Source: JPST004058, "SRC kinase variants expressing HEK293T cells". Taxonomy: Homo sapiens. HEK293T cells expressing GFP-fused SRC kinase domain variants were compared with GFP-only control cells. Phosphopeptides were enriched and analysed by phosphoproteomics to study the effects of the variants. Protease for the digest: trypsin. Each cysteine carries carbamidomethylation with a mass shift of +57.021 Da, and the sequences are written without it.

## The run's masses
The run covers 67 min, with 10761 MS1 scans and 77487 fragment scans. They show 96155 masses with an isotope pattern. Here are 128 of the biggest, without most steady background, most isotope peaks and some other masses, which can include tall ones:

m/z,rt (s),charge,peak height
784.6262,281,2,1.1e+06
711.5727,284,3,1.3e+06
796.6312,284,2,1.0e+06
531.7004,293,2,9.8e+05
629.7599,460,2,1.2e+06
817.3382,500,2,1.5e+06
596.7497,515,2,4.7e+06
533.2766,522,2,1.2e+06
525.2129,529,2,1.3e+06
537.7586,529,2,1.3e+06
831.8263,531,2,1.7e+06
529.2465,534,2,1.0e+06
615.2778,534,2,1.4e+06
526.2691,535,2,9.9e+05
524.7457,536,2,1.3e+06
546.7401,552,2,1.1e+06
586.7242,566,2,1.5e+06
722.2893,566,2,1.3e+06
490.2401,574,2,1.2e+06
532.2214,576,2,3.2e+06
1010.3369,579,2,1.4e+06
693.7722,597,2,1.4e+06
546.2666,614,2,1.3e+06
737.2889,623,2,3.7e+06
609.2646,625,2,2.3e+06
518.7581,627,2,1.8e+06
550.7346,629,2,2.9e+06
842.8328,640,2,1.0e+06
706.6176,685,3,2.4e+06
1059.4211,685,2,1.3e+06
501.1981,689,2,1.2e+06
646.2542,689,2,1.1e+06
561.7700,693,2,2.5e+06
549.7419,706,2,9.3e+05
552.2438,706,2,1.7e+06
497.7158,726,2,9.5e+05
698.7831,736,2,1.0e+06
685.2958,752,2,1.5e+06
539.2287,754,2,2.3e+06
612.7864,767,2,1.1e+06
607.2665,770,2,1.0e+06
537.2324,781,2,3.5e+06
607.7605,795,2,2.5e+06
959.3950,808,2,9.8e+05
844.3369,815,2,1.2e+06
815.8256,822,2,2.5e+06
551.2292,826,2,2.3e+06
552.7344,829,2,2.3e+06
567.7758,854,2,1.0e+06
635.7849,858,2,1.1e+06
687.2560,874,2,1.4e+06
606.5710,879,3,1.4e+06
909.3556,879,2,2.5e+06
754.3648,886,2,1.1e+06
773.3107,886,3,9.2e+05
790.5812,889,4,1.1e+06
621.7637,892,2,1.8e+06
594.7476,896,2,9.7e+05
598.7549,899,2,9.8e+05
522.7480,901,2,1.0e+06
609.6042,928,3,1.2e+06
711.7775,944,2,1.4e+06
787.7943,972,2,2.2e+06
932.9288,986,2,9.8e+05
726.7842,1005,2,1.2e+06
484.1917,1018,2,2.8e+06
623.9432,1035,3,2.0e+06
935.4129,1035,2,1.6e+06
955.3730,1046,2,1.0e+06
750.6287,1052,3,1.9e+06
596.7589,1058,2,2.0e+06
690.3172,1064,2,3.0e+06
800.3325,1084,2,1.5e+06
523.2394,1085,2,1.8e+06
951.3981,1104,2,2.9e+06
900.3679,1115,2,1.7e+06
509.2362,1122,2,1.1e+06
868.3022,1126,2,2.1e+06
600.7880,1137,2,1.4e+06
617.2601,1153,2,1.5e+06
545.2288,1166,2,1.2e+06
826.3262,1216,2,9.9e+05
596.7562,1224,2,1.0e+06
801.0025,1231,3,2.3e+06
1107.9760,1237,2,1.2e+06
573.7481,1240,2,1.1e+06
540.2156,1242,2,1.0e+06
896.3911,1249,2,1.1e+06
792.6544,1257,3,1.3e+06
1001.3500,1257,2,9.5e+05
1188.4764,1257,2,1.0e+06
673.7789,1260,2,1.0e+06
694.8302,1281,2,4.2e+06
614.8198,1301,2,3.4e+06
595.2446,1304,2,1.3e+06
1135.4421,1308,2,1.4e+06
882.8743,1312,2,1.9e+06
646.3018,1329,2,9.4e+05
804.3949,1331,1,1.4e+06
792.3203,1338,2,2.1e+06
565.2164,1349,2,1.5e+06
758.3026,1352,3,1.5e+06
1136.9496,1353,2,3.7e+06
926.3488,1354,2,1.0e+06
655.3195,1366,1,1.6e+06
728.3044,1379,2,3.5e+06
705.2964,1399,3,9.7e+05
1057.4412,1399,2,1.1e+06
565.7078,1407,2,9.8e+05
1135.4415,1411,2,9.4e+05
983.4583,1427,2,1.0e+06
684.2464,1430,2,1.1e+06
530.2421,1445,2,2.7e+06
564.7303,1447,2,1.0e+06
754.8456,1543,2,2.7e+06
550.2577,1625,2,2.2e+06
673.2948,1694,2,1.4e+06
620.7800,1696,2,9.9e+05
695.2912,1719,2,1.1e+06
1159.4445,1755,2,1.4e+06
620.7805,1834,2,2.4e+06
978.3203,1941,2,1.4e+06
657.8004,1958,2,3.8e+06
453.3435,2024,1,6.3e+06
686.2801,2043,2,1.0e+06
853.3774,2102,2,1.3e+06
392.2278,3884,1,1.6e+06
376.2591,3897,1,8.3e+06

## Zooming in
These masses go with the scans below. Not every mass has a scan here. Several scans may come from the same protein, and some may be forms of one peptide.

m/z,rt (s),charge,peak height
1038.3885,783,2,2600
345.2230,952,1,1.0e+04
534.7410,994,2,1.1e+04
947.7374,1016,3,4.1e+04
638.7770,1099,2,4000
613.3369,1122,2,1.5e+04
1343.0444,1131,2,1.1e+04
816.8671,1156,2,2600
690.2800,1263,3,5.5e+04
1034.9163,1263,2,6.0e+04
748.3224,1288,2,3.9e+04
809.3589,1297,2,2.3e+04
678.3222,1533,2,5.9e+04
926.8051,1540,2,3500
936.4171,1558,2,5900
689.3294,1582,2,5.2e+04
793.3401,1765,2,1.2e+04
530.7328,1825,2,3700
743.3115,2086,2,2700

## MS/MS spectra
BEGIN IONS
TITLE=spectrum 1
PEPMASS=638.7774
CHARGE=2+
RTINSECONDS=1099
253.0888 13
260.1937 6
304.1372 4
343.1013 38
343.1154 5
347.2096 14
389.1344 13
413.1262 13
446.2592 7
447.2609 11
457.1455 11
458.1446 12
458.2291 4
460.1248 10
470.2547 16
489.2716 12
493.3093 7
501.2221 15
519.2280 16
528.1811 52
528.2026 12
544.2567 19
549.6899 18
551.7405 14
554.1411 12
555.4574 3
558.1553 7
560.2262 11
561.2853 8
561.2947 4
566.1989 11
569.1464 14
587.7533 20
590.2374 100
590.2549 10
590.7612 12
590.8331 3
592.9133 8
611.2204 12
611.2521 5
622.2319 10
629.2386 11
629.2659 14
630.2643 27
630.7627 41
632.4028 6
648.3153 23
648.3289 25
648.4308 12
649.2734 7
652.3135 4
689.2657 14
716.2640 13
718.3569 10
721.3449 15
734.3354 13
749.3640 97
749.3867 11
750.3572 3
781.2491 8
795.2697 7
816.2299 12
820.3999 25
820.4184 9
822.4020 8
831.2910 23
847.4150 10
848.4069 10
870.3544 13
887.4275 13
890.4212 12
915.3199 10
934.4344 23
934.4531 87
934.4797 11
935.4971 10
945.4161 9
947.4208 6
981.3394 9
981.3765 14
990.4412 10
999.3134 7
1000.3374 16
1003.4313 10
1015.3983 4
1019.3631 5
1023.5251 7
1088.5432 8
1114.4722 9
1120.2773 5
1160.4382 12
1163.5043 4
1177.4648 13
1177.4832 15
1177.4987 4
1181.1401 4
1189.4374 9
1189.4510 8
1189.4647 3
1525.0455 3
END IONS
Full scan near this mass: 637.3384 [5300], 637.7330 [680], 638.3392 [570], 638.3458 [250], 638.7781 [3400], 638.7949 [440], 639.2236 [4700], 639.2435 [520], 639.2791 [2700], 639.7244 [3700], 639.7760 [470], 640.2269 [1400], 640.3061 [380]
Annotation: 260.1937 (y2), 343.1013 (b2), 446.2592 (y4), 457.1455 (b3), 528.1811 (b4), 544.2567 (y5-NH3), 561.2853 (y5), 611.2204 (b5-H2O), 629.2386 (b5), 630.2643 (precursor-NH3^2), 630.7627 (precursor-NH3^2 13C), 648.3153 (y6), 716.2640 (b6), 749.3640 (y7), 820.3999 (y8), 831.2910 (b7), 934.4531 (y9), 1000.3374 (b9-NH3), 1160.4382 (y10-NH3), 1177.4832 (y10)
Best match: VY(ph)NATSDADLK (confidence 0.99)

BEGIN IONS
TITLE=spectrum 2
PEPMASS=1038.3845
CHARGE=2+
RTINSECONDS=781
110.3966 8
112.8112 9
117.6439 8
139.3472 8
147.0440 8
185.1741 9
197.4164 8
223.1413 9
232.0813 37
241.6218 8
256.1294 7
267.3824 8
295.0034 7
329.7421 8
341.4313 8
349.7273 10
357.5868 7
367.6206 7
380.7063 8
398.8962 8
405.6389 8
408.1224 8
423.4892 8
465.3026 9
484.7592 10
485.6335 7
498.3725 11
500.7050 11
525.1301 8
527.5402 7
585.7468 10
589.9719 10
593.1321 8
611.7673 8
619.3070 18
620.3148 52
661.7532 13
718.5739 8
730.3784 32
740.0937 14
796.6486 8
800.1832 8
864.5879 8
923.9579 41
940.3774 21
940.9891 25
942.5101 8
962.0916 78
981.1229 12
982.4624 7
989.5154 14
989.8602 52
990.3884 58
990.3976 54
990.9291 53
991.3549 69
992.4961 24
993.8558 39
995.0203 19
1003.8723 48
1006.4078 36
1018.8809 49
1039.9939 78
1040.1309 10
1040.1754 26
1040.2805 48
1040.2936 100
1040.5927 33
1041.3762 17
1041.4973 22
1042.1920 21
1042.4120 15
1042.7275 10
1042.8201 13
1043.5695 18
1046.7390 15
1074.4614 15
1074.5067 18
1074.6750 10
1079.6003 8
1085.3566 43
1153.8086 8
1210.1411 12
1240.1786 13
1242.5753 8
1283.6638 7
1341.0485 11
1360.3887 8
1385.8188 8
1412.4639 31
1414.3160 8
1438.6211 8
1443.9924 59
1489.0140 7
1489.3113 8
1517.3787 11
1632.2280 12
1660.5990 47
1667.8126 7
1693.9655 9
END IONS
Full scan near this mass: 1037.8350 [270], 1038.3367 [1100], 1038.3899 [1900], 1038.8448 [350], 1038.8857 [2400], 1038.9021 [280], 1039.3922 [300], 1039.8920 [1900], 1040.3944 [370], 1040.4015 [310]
Annotation: 619.3070 (y5), 1085.3566 (b9), 1660.5990 (y13)
Best match: RGDSES(ph)EEDEQDSEEVR (confidence 0.30); RGDS(ph)ESEEDEQDSEEVR (confidence 0.30); none of these (confidence 0.40)

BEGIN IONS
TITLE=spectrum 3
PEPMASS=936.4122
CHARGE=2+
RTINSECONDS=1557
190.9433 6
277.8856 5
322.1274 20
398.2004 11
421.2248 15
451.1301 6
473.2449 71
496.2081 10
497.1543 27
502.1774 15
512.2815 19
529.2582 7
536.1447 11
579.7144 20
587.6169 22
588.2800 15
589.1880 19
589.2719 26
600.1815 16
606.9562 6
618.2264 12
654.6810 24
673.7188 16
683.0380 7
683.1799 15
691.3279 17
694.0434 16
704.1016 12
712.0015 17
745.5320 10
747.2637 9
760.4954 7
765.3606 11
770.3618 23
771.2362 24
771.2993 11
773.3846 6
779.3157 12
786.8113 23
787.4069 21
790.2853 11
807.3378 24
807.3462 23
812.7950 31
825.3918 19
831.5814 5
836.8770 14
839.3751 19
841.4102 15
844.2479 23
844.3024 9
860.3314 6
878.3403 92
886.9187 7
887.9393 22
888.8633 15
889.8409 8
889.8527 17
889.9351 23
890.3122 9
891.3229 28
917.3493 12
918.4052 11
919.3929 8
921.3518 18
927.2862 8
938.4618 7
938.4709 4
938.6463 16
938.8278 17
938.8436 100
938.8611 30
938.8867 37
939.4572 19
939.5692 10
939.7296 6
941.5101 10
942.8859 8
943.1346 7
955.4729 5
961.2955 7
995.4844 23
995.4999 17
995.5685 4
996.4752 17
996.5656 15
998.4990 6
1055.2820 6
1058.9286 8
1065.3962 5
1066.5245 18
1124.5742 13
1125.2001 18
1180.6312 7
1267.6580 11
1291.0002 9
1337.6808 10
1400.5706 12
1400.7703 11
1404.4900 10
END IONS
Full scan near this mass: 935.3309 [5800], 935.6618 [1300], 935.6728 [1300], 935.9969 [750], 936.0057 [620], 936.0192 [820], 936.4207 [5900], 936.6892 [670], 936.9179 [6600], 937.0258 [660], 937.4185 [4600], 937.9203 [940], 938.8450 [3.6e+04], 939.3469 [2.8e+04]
Annotation: nothing assigned
Best match: unassigned

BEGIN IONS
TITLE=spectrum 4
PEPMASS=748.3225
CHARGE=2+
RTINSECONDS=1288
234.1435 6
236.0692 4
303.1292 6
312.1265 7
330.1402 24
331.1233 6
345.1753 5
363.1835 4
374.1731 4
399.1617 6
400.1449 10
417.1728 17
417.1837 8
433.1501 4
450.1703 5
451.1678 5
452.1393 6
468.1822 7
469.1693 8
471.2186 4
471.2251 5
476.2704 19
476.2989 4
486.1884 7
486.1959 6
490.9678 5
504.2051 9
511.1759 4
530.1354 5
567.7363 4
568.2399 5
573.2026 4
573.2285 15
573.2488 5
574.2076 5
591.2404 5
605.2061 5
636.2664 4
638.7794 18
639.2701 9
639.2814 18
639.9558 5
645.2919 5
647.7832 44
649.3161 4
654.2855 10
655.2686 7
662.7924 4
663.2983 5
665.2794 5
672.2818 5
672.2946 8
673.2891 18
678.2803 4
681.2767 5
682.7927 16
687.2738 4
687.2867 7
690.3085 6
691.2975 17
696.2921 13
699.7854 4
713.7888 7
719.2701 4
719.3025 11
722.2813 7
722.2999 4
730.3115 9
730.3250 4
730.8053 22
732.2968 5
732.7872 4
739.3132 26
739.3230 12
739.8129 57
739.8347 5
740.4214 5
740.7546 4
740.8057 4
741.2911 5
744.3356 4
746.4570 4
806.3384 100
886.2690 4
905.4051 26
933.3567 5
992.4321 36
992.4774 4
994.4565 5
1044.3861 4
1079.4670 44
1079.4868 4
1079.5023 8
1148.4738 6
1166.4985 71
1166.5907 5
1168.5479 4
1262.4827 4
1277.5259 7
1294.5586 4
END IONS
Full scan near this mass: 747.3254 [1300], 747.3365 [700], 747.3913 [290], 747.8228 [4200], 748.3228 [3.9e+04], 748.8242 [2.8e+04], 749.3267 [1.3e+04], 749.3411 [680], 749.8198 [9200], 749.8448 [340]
Annotation: 234.1435 (y2), 303.1292 (int. SQS), 312.1265 (b3-H2O), 330.1402 (b3), 345.1753 (y3-H2O), 363.1835 (y3), 399.1617 (b4-H2O), 400.1449 (b4-NH3), 417.1728 (b4), 476.2704 (y4), 486.1959 (b5-H2O), 504.2051 (b5), 573.2285 (b6-H2O), 574.2076 (b6-NH3), 591.2404 (b6), 638.7794 (y11-H2O^2), 639.2701 (y11-NH3^2), 639.2814 (y11-H2O^2 13C), 647.7832 (y11^2), 672.2946 (b7-H2O), 673.2891 (b7-NH3), 682.7927 (y12-NH3^2), 690.3085 (b7), 691.2975 (y12^2), 719.3025 (y5), 739.3132 (precursor-H2O^2), 739.8129 (precursor-NH3^2), 806.3384 (y6), 905.4051 (y7), 992.4321 (y8), 1079.4670 (y9), 1148.4738 (y10-H2O), 1166.4985 (y10), 1262.4827 (b11), 1277.5259 (y11-NH3), 1294.5586 (y11)
Best match: NSQSSSVSY(ph)LESK (confidence 0.99)

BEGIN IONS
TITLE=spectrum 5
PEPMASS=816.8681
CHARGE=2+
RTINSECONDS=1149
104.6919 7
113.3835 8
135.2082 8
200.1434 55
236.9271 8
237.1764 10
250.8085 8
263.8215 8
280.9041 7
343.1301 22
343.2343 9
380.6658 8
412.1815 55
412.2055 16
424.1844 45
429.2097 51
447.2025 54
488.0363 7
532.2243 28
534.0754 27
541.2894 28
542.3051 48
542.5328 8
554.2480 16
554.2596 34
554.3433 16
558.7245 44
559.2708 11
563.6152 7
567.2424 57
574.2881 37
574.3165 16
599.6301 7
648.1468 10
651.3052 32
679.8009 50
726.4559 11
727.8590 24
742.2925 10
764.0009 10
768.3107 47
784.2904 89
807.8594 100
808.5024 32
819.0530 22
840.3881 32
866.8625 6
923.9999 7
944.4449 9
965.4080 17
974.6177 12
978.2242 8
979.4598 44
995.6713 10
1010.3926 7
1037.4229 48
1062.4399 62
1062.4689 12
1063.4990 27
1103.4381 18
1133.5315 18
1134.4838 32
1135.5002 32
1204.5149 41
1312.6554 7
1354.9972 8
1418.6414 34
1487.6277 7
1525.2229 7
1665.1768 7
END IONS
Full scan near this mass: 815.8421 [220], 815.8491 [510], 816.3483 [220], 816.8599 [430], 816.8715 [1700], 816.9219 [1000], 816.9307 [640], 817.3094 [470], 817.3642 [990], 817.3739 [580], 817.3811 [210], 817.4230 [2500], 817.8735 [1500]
Annotation: 412.1815 (b4-NH3), 429.2097 (b4), 541.2894 (y5), 554.2596 (b6-NH3), 558.7245 (y11-NH3^2), 567.2424 (y11^2), 651.3052 (b7-NH3), 807.8594 (precursor-H2O^2), 840.3881 (b9), 965.4080 (y9), 1062.4399 (y10), 1204.5149 (y12), 1487.6277 (y15-NH3)
Best match: QSNVAAPGDAT(ph)PPAEK (confidence 0.90)

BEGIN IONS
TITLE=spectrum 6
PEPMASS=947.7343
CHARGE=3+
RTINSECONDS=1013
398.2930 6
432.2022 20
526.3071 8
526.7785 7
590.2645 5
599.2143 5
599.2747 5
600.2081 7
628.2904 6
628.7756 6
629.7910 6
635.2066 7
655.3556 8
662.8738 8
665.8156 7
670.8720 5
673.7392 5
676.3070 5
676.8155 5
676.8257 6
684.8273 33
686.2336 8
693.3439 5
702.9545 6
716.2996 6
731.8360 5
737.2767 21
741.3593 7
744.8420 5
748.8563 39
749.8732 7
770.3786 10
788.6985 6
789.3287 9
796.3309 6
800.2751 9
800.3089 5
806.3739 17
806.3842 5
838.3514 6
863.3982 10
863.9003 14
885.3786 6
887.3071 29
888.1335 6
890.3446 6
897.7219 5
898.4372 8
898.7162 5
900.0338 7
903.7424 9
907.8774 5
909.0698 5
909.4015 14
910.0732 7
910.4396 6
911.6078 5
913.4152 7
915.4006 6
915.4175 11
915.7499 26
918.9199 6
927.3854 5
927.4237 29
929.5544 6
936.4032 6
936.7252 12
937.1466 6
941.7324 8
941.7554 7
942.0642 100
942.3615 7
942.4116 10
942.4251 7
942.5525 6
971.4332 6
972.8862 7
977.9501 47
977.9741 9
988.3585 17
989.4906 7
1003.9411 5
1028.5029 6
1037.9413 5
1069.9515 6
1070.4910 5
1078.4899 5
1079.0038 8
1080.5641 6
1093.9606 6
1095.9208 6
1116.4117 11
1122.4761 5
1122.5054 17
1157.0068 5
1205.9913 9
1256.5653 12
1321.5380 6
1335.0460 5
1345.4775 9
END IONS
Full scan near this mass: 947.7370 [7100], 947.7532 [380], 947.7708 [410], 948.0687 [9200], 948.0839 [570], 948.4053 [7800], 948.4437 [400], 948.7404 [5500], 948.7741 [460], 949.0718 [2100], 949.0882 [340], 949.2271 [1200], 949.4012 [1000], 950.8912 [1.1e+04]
Annotation: 432.2022 (y3), 526.3071 (b4), 628.2904 (b10^2), 655.3556 (b5), 676.3070 (b11-NH3^2), 684.8273 (b11^2), 686.2336 (y5), 737.2767 (y12^2), 744.8420 (y13-H3PO4^2), 748.8563 (b12^2), 770.3786 (b6), 789.3287 (y7-H3PO4), 800.2751 (y6), 806.3739 (b13^2), 863.3982 (b14^2), 863.9003 (b14^2 13C), 887.3071 (y7), 898.4372 (b7), 907.8774 (y15^2), 918.9199 (b15-NH3^2), 927.4237 (b15^2), 941.7324 (precursor-H2O^3), 942.0642 (precursor-NH3^3), 977.9501 (b16^2), 988.3585 (y8), 1078.4899 (b18^2), 1116.4117 (y9), 1345.4775 (y11)
Best match: RQLQEDQENNLQDNQTSNSS(ph)PCR (confidence 0.80); RQLQEDQENNLQDNQTSNS(ph)SPCR (confidence 0.15)

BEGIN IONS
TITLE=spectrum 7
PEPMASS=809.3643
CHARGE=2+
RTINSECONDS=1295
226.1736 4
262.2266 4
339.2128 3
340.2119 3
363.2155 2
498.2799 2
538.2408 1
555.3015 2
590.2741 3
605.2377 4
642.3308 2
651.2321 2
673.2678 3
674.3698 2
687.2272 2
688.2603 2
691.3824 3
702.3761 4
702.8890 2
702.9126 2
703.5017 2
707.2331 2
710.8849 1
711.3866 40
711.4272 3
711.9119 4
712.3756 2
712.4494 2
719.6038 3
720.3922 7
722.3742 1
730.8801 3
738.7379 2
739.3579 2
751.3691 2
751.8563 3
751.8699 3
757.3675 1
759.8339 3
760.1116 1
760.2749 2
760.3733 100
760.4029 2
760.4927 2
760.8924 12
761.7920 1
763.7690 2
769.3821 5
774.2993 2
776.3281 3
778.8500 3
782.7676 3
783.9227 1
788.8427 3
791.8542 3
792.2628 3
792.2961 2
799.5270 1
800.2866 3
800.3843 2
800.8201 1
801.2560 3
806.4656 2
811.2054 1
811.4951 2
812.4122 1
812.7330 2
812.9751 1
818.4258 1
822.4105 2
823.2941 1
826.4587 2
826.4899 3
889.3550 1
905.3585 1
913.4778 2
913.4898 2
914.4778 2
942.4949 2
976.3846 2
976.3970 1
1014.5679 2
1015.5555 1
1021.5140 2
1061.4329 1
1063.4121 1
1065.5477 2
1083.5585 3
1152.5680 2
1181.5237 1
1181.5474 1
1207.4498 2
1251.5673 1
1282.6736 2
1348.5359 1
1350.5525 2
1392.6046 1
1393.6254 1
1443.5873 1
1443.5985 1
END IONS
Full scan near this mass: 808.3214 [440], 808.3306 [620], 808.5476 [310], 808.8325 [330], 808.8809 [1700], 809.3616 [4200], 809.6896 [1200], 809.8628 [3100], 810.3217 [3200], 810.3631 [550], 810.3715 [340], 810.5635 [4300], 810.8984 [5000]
Annotation: 339.2128 (b3-H3PO4), 498.2799 (y4), 555.3015 (y5), 642.3308 (y6), 687.2272 (b5-H2O), 760.3733 (precursor-H3PO4^2), 792.2628 (b6), 826.4587 (y8), 905.3585 (b7), 913.4898 (y9), 976.3846 (b8), 1063.4121 (b9), 1083.5585 (y11-H3PO4), 1181.5237 (y11), 1348.5359 (y12), 1443.5985 (b13)
Best match: RLS(ph)S(ph)TSLASGHSVR (confidence 0.60); RLS(ph)ST(ph)SLASGHSVR (confidence 0.30)

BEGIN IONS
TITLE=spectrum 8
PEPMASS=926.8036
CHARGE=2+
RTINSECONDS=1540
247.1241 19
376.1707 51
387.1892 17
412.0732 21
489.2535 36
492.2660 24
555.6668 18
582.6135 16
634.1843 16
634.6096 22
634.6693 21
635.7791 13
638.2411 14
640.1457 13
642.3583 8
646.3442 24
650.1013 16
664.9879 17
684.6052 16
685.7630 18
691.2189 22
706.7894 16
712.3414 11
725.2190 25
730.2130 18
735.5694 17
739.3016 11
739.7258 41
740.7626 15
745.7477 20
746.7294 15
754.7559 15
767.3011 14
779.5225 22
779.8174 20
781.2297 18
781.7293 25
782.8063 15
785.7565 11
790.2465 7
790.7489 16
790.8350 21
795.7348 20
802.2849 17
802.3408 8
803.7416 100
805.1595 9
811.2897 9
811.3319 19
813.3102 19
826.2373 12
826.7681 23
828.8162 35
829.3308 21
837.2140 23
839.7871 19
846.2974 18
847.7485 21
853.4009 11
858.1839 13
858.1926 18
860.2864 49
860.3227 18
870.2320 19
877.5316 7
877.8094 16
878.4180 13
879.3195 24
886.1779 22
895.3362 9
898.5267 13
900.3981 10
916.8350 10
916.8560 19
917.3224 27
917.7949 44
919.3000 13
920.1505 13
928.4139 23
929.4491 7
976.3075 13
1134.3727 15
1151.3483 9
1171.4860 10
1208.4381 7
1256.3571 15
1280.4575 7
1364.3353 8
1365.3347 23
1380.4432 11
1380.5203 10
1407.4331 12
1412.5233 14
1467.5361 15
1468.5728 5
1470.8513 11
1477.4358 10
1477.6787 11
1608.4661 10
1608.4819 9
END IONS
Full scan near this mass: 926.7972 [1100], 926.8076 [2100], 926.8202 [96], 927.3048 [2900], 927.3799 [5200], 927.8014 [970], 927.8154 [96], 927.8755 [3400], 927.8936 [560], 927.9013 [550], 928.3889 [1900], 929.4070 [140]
Annotation: 247.1241 (y2), 376.1707 (y3), 412.0732 (int. S(ph)ED), 489.2535 (y4), 730.2130 (b12-H2O^2), 754.7559 (b13-H3PO4^2), 803.7416 (b13^2), 811.2897 (b14-H3PO4^2), 860.2864 (b14^2), 877.8094 (precursor-H3PO4^2), 917.7949 (precursor-H2O^2), 1151.3483 (b10-H3PO4), 1364.3353 (b11), 1477.4358 (b12)
Best match: NS(ph)ATCHS(ph)EDSDLEID (confidence 0.30); NSAT(ph)CHS(ph)EDSDLEID (confidence 0.25); NS(ph)AT(ph)CHSEDSDLEID (confidence 0.10); NSATCHS(ph)EDS(ph)DLEID (confidence 0.10); none of these (confidence 0.25)

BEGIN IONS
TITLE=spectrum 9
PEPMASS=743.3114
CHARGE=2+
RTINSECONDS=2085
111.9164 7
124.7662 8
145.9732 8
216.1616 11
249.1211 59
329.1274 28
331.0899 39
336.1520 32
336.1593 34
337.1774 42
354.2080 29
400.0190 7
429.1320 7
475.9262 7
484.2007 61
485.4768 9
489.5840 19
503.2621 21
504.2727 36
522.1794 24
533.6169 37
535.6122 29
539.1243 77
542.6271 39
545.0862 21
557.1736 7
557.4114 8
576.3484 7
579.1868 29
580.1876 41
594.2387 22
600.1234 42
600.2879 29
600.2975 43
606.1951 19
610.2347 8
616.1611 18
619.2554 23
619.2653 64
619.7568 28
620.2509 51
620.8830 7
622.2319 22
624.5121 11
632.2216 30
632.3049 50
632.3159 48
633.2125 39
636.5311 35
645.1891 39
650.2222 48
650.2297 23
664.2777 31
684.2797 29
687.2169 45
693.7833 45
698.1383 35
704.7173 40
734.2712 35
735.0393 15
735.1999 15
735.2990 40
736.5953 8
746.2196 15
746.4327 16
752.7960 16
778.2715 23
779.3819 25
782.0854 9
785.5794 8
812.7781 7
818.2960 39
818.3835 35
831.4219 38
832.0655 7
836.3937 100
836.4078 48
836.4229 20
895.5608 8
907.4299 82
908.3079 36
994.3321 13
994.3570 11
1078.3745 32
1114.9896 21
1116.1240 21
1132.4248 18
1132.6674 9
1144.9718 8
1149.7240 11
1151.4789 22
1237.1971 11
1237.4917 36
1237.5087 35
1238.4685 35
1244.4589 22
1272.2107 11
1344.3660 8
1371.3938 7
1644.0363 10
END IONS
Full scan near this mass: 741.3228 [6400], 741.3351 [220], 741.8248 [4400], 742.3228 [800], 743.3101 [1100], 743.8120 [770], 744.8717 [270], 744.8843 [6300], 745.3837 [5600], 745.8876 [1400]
Annotation: 249.1211 (b2), 336.1520 (b3), 503.2621 (y4), 579.1868 (b4), 610.2347 (y10-H2O^2), 619.2554 (y10^2), 619.7568 (y10^2 13C), 632.2216 (b5-H2O), 632.3049 (y5), 650.2222 (b5), 684.2797 (y11-NH3^2), 779.3819 (y6), 818.3835 (y7-H2O), 836.3937 (y7), 907.4299 (y8), 1237.4917 (y10)
Best match: TFSY(ph)AGFEMQPK (confidence 0.99)

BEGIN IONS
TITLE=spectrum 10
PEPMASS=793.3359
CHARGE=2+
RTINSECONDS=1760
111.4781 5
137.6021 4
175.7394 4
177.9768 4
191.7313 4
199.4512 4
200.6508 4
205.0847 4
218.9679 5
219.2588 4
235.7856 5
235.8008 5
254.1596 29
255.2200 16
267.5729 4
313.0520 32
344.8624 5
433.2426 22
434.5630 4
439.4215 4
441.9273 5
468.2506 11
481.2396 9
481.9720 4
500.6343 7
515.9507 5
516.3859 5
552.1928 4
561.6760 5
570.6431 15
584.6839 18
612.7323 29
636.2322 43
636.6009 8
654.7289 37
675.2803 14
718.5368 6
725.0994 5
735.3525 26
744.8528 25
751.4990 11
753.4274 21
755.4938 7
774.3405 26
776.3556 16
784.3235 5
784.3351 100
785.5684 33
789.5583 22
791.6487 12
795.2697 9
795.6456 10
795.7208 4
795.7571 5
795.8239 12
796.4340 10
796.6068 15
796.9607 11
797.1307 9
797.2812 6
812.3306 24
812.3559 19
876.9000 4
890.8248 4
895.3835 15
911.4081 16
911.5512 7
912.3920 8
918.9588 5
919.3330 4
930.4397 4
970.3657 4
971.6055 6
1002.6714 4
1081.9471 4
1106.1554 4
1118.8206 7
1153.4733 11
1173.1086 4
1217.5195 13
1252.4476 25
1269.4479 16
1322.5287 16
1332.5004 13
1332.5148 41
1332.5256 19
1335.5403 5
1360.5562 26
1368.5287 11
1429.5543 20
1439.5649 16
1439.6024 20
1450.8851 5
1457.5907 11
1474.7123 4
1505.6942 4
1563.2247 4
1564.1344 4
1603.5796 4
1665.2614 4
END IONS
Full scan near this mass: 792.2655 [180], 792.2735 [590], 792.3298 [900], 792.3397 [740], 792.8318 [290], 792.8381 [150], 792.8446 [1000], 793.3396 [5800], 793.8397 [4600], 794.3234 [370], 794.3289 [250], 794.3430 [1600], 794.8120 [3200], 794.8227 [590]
Annotation: 254.1596 (b2), 468.2506 (b4), 675.2803 (y5), 774.3405 (y6), 784.3351 (precursor-H2O^2), 812.3306 (b6), 911.4081 (b7), 1252.4476 (b9-NH3), 1269.4479 (b9), 1332.5148 (y10), 1368.5287 (b10), 1429.5543 (y11), 1439.5649 (b11)
Best match: RPDVTY(ph)VY(ph)DVAK (confidence 0.98)

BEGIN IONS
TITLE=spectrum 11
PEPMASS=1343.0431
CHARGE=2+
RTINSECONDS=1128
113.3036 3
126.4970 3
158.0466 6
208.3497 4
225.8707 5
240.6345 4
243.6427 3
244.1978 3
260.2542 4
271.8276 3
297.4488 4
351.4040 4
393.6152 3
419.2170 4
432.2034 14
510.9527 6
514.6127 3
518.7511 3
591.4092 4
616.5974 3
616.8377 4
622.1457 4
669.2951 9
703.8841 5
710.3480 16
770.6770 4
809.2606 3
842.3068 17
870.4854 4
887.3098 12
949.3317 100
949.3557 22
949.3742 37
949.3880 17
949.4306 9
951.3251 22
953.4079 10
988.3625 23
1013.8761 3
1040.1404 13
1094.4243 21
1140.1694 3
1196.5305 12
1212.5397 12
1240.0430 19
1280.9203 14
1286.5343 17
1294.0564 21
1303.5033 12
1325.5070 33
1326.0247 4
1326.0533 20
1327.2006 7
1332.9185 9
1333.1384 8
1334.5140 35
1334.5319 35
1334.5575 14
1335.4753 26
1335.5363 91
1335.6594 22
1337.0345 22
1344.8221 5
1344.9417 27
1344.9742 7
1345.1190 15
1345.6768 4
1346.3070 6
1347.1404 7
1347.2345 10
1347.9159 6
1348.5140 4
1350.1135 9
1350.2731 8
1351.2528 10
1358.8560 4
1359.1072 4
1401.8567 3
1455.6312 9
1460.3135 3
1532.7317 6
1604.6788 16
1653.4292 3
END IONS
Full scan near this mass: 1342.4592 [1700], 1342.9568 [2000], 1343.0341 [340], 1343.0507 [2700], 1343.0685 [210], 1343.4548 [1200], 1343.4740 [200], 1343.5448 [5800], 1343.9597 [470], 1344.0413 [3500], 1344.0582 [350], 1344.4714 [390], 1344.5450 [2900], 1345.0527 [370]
Annotation: 432.2034 (y3), 887.3098 (y7), 988.3625 (y8), 1212.5397 (b10), 1294.0564 (precursor-H3PO4^2), 1334.5319 (precursor-NH3^2), 1455.6312 (b12)
Best match: QLQEDQENNLQDNQTSNSS(ph)PCR (confidence 0.50); QLQEDQENNLQDNQTSNS(ph)SPCR (confidence 0.10); none of these (confidence 0.40)

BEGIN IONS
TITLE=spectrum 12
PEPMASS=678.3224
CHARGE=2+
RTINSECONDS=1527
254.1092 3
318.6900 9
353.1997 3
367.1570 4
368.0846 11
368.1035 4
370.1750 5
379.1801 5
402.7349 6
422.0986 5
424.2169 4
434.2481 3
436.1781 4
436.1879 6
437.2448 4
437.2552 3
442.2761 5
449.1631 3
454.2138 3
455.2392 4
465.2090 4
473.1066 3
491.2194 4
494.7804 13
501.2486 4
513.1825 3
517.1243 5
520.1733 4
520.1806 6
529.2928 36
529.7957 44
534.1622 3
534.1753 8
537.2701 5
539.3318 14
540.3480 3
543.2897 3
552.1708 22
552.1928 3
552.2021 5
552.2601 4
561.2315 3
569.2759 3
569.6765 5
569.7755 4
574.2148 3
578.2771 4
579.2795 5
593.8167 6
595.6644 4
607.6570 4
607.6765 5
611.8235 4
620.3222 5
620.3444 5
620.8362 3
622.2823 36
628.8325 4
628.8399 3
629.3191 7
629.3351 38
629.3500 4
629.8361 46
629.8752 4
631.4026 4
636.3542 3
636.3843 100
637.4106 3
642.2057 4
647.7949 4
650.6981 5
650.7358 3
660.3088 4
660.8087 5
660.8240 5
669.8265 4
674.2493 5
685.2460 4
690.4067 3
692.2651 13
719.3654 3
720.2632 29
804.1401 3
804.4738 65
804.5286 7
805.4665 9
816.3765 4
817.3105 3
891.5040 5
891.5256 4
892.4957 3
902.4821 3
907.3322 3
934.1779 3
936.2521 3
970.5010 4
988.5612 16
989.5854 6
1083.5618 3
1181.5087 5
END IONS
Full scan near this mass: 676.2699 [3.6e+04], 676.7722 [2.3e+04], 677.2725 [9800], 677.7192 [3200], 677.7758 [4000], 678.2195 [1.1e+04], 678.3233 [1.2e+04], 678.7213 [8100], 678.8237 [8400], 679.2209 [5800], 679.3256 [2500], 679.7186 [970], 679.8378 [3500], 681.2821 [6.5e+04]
Annotation: 318.6900 (y6^2), 367.1570 (b4-H3PO4), 368.0846 (b3), 402.7349 (y8^2), 437.2552 (y9-H2O^2), 442.2761 (y4), 494.7804 (y10^2), 529.2928 (y11-H3PO4^2), 529.7957 (y11-H3PO4^2 13C), 534.1622 (b5-H2O), 539.3318 (y5), 552.1708 (b5), 569.2759 (y11-H2O^2), 569.7755 (y11-NH3^2), 578.2771 (y11^2), 593.8167 (y12-H3PO4^2), 622.2823 (b7-H3PO4), 629.3351 (precursor-H3PO4^2), 629.8361 (precursor-H3PO4^2 13C), 636.3843 (y6), 690.4067 (y7-NH3), 692.2651 (a7), 720.2632 (b7), 804.4738 (y8), 816.3765 (b9-H3PO4), 817.3105 (b8), 891.5040 (y9), 988.5612 (y10), 1083.5618 (b12-H3PO4), 1181.5087 (b12)
Best match: AES(ph)PSPAPPPGLR (confidence 0.99)

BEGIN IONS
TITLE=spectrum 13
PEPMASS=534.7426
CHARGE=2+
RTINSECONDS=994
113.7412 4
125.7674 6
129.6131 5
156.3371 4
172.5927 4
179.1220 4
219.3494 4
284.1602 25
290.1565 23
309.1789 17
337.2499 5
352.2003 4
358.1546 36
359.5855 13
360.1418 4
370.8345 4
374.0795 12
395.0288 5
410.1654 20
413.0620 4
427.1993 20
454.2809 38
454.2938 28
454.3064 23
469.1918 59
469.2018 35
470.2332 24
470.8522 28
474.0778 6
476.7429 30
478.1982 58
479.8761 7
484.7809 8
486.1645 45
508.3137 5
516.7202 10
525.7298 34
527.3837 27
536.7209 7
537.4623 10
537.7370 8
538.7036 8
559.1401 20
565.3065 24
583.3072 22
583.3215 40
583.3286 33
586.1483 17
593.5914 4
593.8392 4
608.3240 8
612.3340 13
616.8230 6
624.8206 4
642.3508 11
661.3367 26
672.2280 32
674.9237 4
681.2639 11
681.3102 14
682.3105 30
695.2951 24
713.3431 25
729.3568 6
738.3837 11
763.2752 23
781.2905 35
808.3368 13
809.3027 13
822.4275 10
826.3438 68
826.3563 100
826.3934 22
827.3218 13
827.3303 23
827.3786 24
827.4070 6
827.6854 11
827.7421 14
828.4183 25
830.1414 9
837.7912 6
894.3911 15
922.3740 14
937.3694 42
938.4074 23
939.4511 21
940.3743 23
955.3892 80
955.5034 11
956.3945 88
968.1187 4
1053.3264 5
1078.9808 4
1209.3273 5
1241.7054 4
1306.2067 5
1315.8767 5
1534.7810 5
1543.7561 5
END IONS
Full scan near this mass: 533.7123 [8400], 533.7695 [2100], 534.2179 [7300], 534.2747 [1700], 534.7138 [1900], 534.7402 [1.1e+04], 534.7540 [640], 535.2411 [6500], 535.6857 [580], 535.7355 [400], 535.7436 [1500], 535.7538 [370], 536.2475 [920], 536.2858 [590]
Annotation: 454.2809 (y4), 469.1918 (y7-H2O^2), 478.1982 (y7^2), 486.1645 (b3), 525.7298 (precursor-H2O^2), 559.1401 (int. EY(ph)EG), 565.3065 (y5-H2O), 583.3215 (y5), 672.2280 (b5), 808.3368 (y6-H2O), 826.3438 (y6), 922.3740 (b7), 937.3694 (y7-H2O), 955.3892 (y7), 956.3945 (y7 13C)
Best match: LEY(ph)EGLHK (confidence 0.99)

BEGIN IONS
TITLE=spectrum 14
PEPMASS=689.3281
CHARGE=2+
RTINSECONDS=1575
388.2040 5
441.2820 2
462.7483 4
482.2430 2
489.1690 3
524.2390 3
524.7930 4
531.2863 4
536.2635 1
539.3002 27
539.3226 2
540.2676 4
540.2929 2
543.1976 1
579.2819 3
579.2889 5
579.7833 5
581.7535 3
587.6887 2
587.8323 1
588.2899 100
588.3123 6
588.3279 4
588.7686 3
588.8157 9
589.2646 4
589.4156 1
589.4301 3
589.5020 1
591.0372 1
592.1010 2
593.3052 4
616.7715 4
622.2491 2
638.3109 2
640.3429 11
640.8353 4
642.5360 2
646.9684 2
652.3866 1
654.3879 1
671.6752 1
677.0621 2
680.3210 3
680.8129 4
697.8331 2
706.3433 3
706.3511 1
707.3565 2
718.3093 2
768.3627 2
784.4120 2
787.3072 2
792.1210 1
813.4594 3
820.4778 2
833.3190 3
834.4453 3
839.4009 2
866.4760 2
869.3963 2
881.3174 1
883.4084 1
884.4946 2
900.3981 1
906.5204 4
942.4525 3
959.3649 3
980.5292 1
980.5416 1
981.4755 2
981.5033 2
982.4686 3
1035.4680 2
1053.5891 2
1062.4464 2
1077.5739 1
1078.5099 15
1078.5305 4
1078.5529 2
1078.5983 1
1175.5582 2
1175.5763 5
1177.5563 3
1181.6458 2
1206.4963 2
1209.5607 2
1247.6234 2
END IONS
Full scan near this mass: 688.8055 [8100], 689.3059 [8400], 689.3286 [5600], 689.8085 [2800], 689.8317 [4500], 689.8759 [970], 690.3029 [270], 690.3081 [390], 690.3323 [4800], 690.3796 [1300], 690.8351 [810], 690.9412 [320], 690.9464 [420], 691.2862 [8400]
Annotation: 441.2820 (y4-H3PO4), 524.2390 (int. PPVDD), 539.3002 (y10-H3PO4^2), 540.2676 (int. PVDDL), 579.2819 (y10-H2O^2), 579.7833 (y10-NH3^2), 588.2899 (y10^2), 640.3429 (precursor-H3PO4^2), 680.3210 (precursor-H2O^2), 680.8129 (precursor-NH3^2), 784.4120 (y7-H3PO4), 839.4009 (b8), 980.5416 (y9-H3PO4), 981.4755 (y8), 1078.5099 (y9), 1175.5763 (y10)
Best match: MAPPVDDLS(ph)PKK (confidence 0.90)

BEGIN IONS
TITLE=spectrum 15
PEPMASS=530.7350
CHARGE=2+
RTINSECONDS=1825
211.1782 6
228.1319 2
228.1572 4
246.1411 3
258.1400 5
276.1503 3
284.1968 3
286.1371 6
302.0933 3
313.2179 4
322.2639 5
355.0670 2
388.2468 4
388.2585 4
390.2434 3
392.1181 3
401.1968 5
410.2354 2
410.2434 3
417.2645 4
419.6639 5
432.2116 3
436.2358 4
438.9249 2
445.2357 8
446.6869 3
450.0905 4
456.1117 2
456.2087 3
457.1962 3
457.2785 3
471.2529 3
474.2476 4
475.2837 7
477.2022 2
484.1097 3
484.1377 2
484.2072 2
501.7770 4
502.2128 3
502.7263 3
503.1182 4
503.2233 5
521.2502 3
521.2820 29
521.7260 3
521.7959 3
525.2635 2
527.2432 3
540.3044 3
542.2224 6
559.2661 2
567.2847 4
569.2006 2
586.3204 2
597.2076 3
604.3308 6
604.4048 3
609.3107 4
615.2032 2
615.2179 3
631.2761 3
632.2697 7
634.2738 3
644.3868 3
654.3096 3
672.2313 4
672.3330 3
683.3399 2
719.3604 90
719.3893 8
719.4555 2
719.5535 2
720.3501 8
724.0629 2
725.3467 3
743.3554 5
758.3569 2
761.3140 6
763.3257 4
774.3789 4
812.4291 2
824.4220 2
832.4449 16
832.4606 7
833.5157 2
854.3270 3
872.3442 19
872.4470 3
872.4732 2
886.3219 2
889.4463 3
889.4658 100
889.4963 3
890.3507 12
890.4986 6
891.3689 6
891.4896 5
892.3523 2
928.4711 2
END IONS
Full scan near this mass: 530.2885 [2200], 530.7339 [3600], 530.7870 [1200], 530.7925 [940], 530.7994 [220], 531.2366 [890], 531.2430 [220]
Annotation: 258.1400 (y2-H2O), 276.1503 (y2), 502.2128 (y7^2), 521.7260 (precursor-H2O^2), 632.2697 (y4), 672.2313 (b5), 761.3140 (y5), 872.3442 (y6-H2O), 890.3507 (y6)
Best match: GLEEY(ph)LEK (confidence 0.90)
Likely interfering peptide: GLGLDESGLAK, 2+, precursor 530.29. Ions: 228.1319 (b3), 475.2837 (y5), 604.3308 (y6), 719.3604 (y7), 832.4449 (y8), 889.4658 (y9)

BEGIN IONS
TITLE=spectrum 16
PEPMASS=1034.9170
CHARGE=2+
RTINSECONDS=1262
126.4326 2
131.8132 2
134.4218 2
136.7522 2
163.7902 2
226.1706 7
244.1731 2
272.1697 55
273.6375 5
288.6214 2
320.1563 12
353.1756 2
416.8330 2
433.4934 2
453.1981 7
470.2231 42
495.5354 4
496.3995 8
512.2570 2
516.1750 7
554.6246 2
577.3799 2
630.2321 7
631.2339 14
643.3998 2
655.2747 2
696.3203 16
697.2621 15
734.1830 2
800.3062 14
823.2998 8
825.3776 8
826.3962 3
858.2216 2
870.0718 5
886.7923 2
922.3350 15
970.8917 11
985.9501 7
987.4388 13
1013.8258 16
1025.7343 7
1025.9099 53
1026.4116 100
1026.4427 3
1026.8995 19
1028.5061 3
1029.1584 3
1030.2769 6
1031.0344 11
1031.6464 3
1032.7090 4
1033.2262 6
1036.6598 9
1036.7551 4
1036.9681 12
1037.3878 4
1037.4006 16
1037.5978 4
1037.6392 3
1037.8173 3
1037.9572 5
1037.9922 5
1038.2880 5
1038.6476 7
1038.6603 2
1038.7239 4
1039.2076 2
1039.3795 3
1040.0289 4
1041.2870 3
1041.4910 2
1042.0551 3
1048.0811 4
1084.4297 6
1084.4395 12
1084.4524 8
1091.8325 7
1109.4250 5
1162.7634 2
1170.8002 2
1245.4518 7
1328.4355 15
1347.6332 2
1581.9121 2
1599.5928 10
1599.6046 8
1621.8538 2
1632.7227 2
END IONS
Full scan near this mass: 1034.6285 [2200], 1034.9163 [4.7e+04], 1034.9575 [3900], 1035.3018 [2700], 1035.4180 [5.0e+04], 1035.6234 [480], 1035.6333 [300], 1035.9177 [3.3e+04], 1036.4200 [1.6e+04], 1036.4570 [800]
Annotation: 272.1697 (y2), 453.1981 (b4-NH3), 470.2231 (b4), 516.1750 (int. PEEC), 630.2321 (y4), 696.3203 (b6), 800.3062 (y12^2), 825.3776 (b7), 922.3350 (y14^2), 1025.9099 (precursor-H2O^2), 1026.4116 (precursor-NH3^2), 1084.4395 (y8), 1599.6046 (y12)
Best match: KPEDPEECPEEVY(ph)DPR (confidence 0.90)

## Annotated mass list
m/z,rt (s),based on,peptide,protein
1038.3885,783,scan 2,RGDSES(ph)EEDEQDSEEVR (only a guess),"C9orf78, if the peptide is right"
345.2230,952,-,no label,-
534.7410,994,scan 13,LEY(ph)EGLHK,MYCBP2
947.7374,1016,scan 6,RQLQEDQENNLQDNQTSNSS(ph)PCR (site uncertain),PHF3
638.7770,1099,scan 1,VY(ph)NATSDADLK,MYCBP2
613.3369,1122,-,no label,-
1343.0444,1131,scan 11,QLQEDQENNLQDNQTSNSS(ph)PCR (uncertain),"PHF3, if the peptide is right"
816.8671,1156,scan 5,QSNVAAPGDAT(ph)PPAEK,PPP1R10
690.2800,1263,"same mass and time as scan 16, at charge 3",KPEDPEECPEEVY(ph)DPR,PSME3IP1
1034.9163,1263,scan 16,KPEDPEECPEEVY(ph)DPR,PSME3IP1
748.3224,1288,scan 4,NSQSSSVSY(ph)LESK,PHF3
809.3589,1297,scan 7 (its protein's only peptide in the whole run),RLS(ph)S(ph)TSLASGHSVR (site uncertain),PRKD2 (rests on one peptide)
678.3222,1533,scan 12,AES(ph)PSPAPPPGLR,SPINDOC
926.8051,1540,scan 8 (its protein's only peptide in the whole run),NS(ph)ATCHS(ph)EDSDLEID (only a guess),"PDCL, if the peptide is right (rests on one peptide)"
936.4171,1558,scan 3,no label,-
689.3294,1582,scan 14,MAPPVDDLS(ph)PKK,PHF3
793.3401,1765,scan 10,RPDVTY(ph)VY(ph)DVAK,NEK7
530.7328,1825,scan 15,GLEEY(ph)LEK,SNX27
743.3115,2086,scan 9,TFSY(ph)AGFEMQPK,CCT7

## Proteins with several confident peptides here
- Scans 1 and 13: 2 peptides of E3 ubiquitin-protein ligase MYCBP2 (MYCBP2, O75592). These scans cover residues 3939-3949 and 4509-4516 of its 4678 residues.
- Scans 4, 6 and 14: 3 peptides of PHD finger protein 3 (PHF3, Q92576). These scans cover residues 472-484, 1125-1136 and 1595-1617 of its 2039 residues. Scan 11 may belong here too.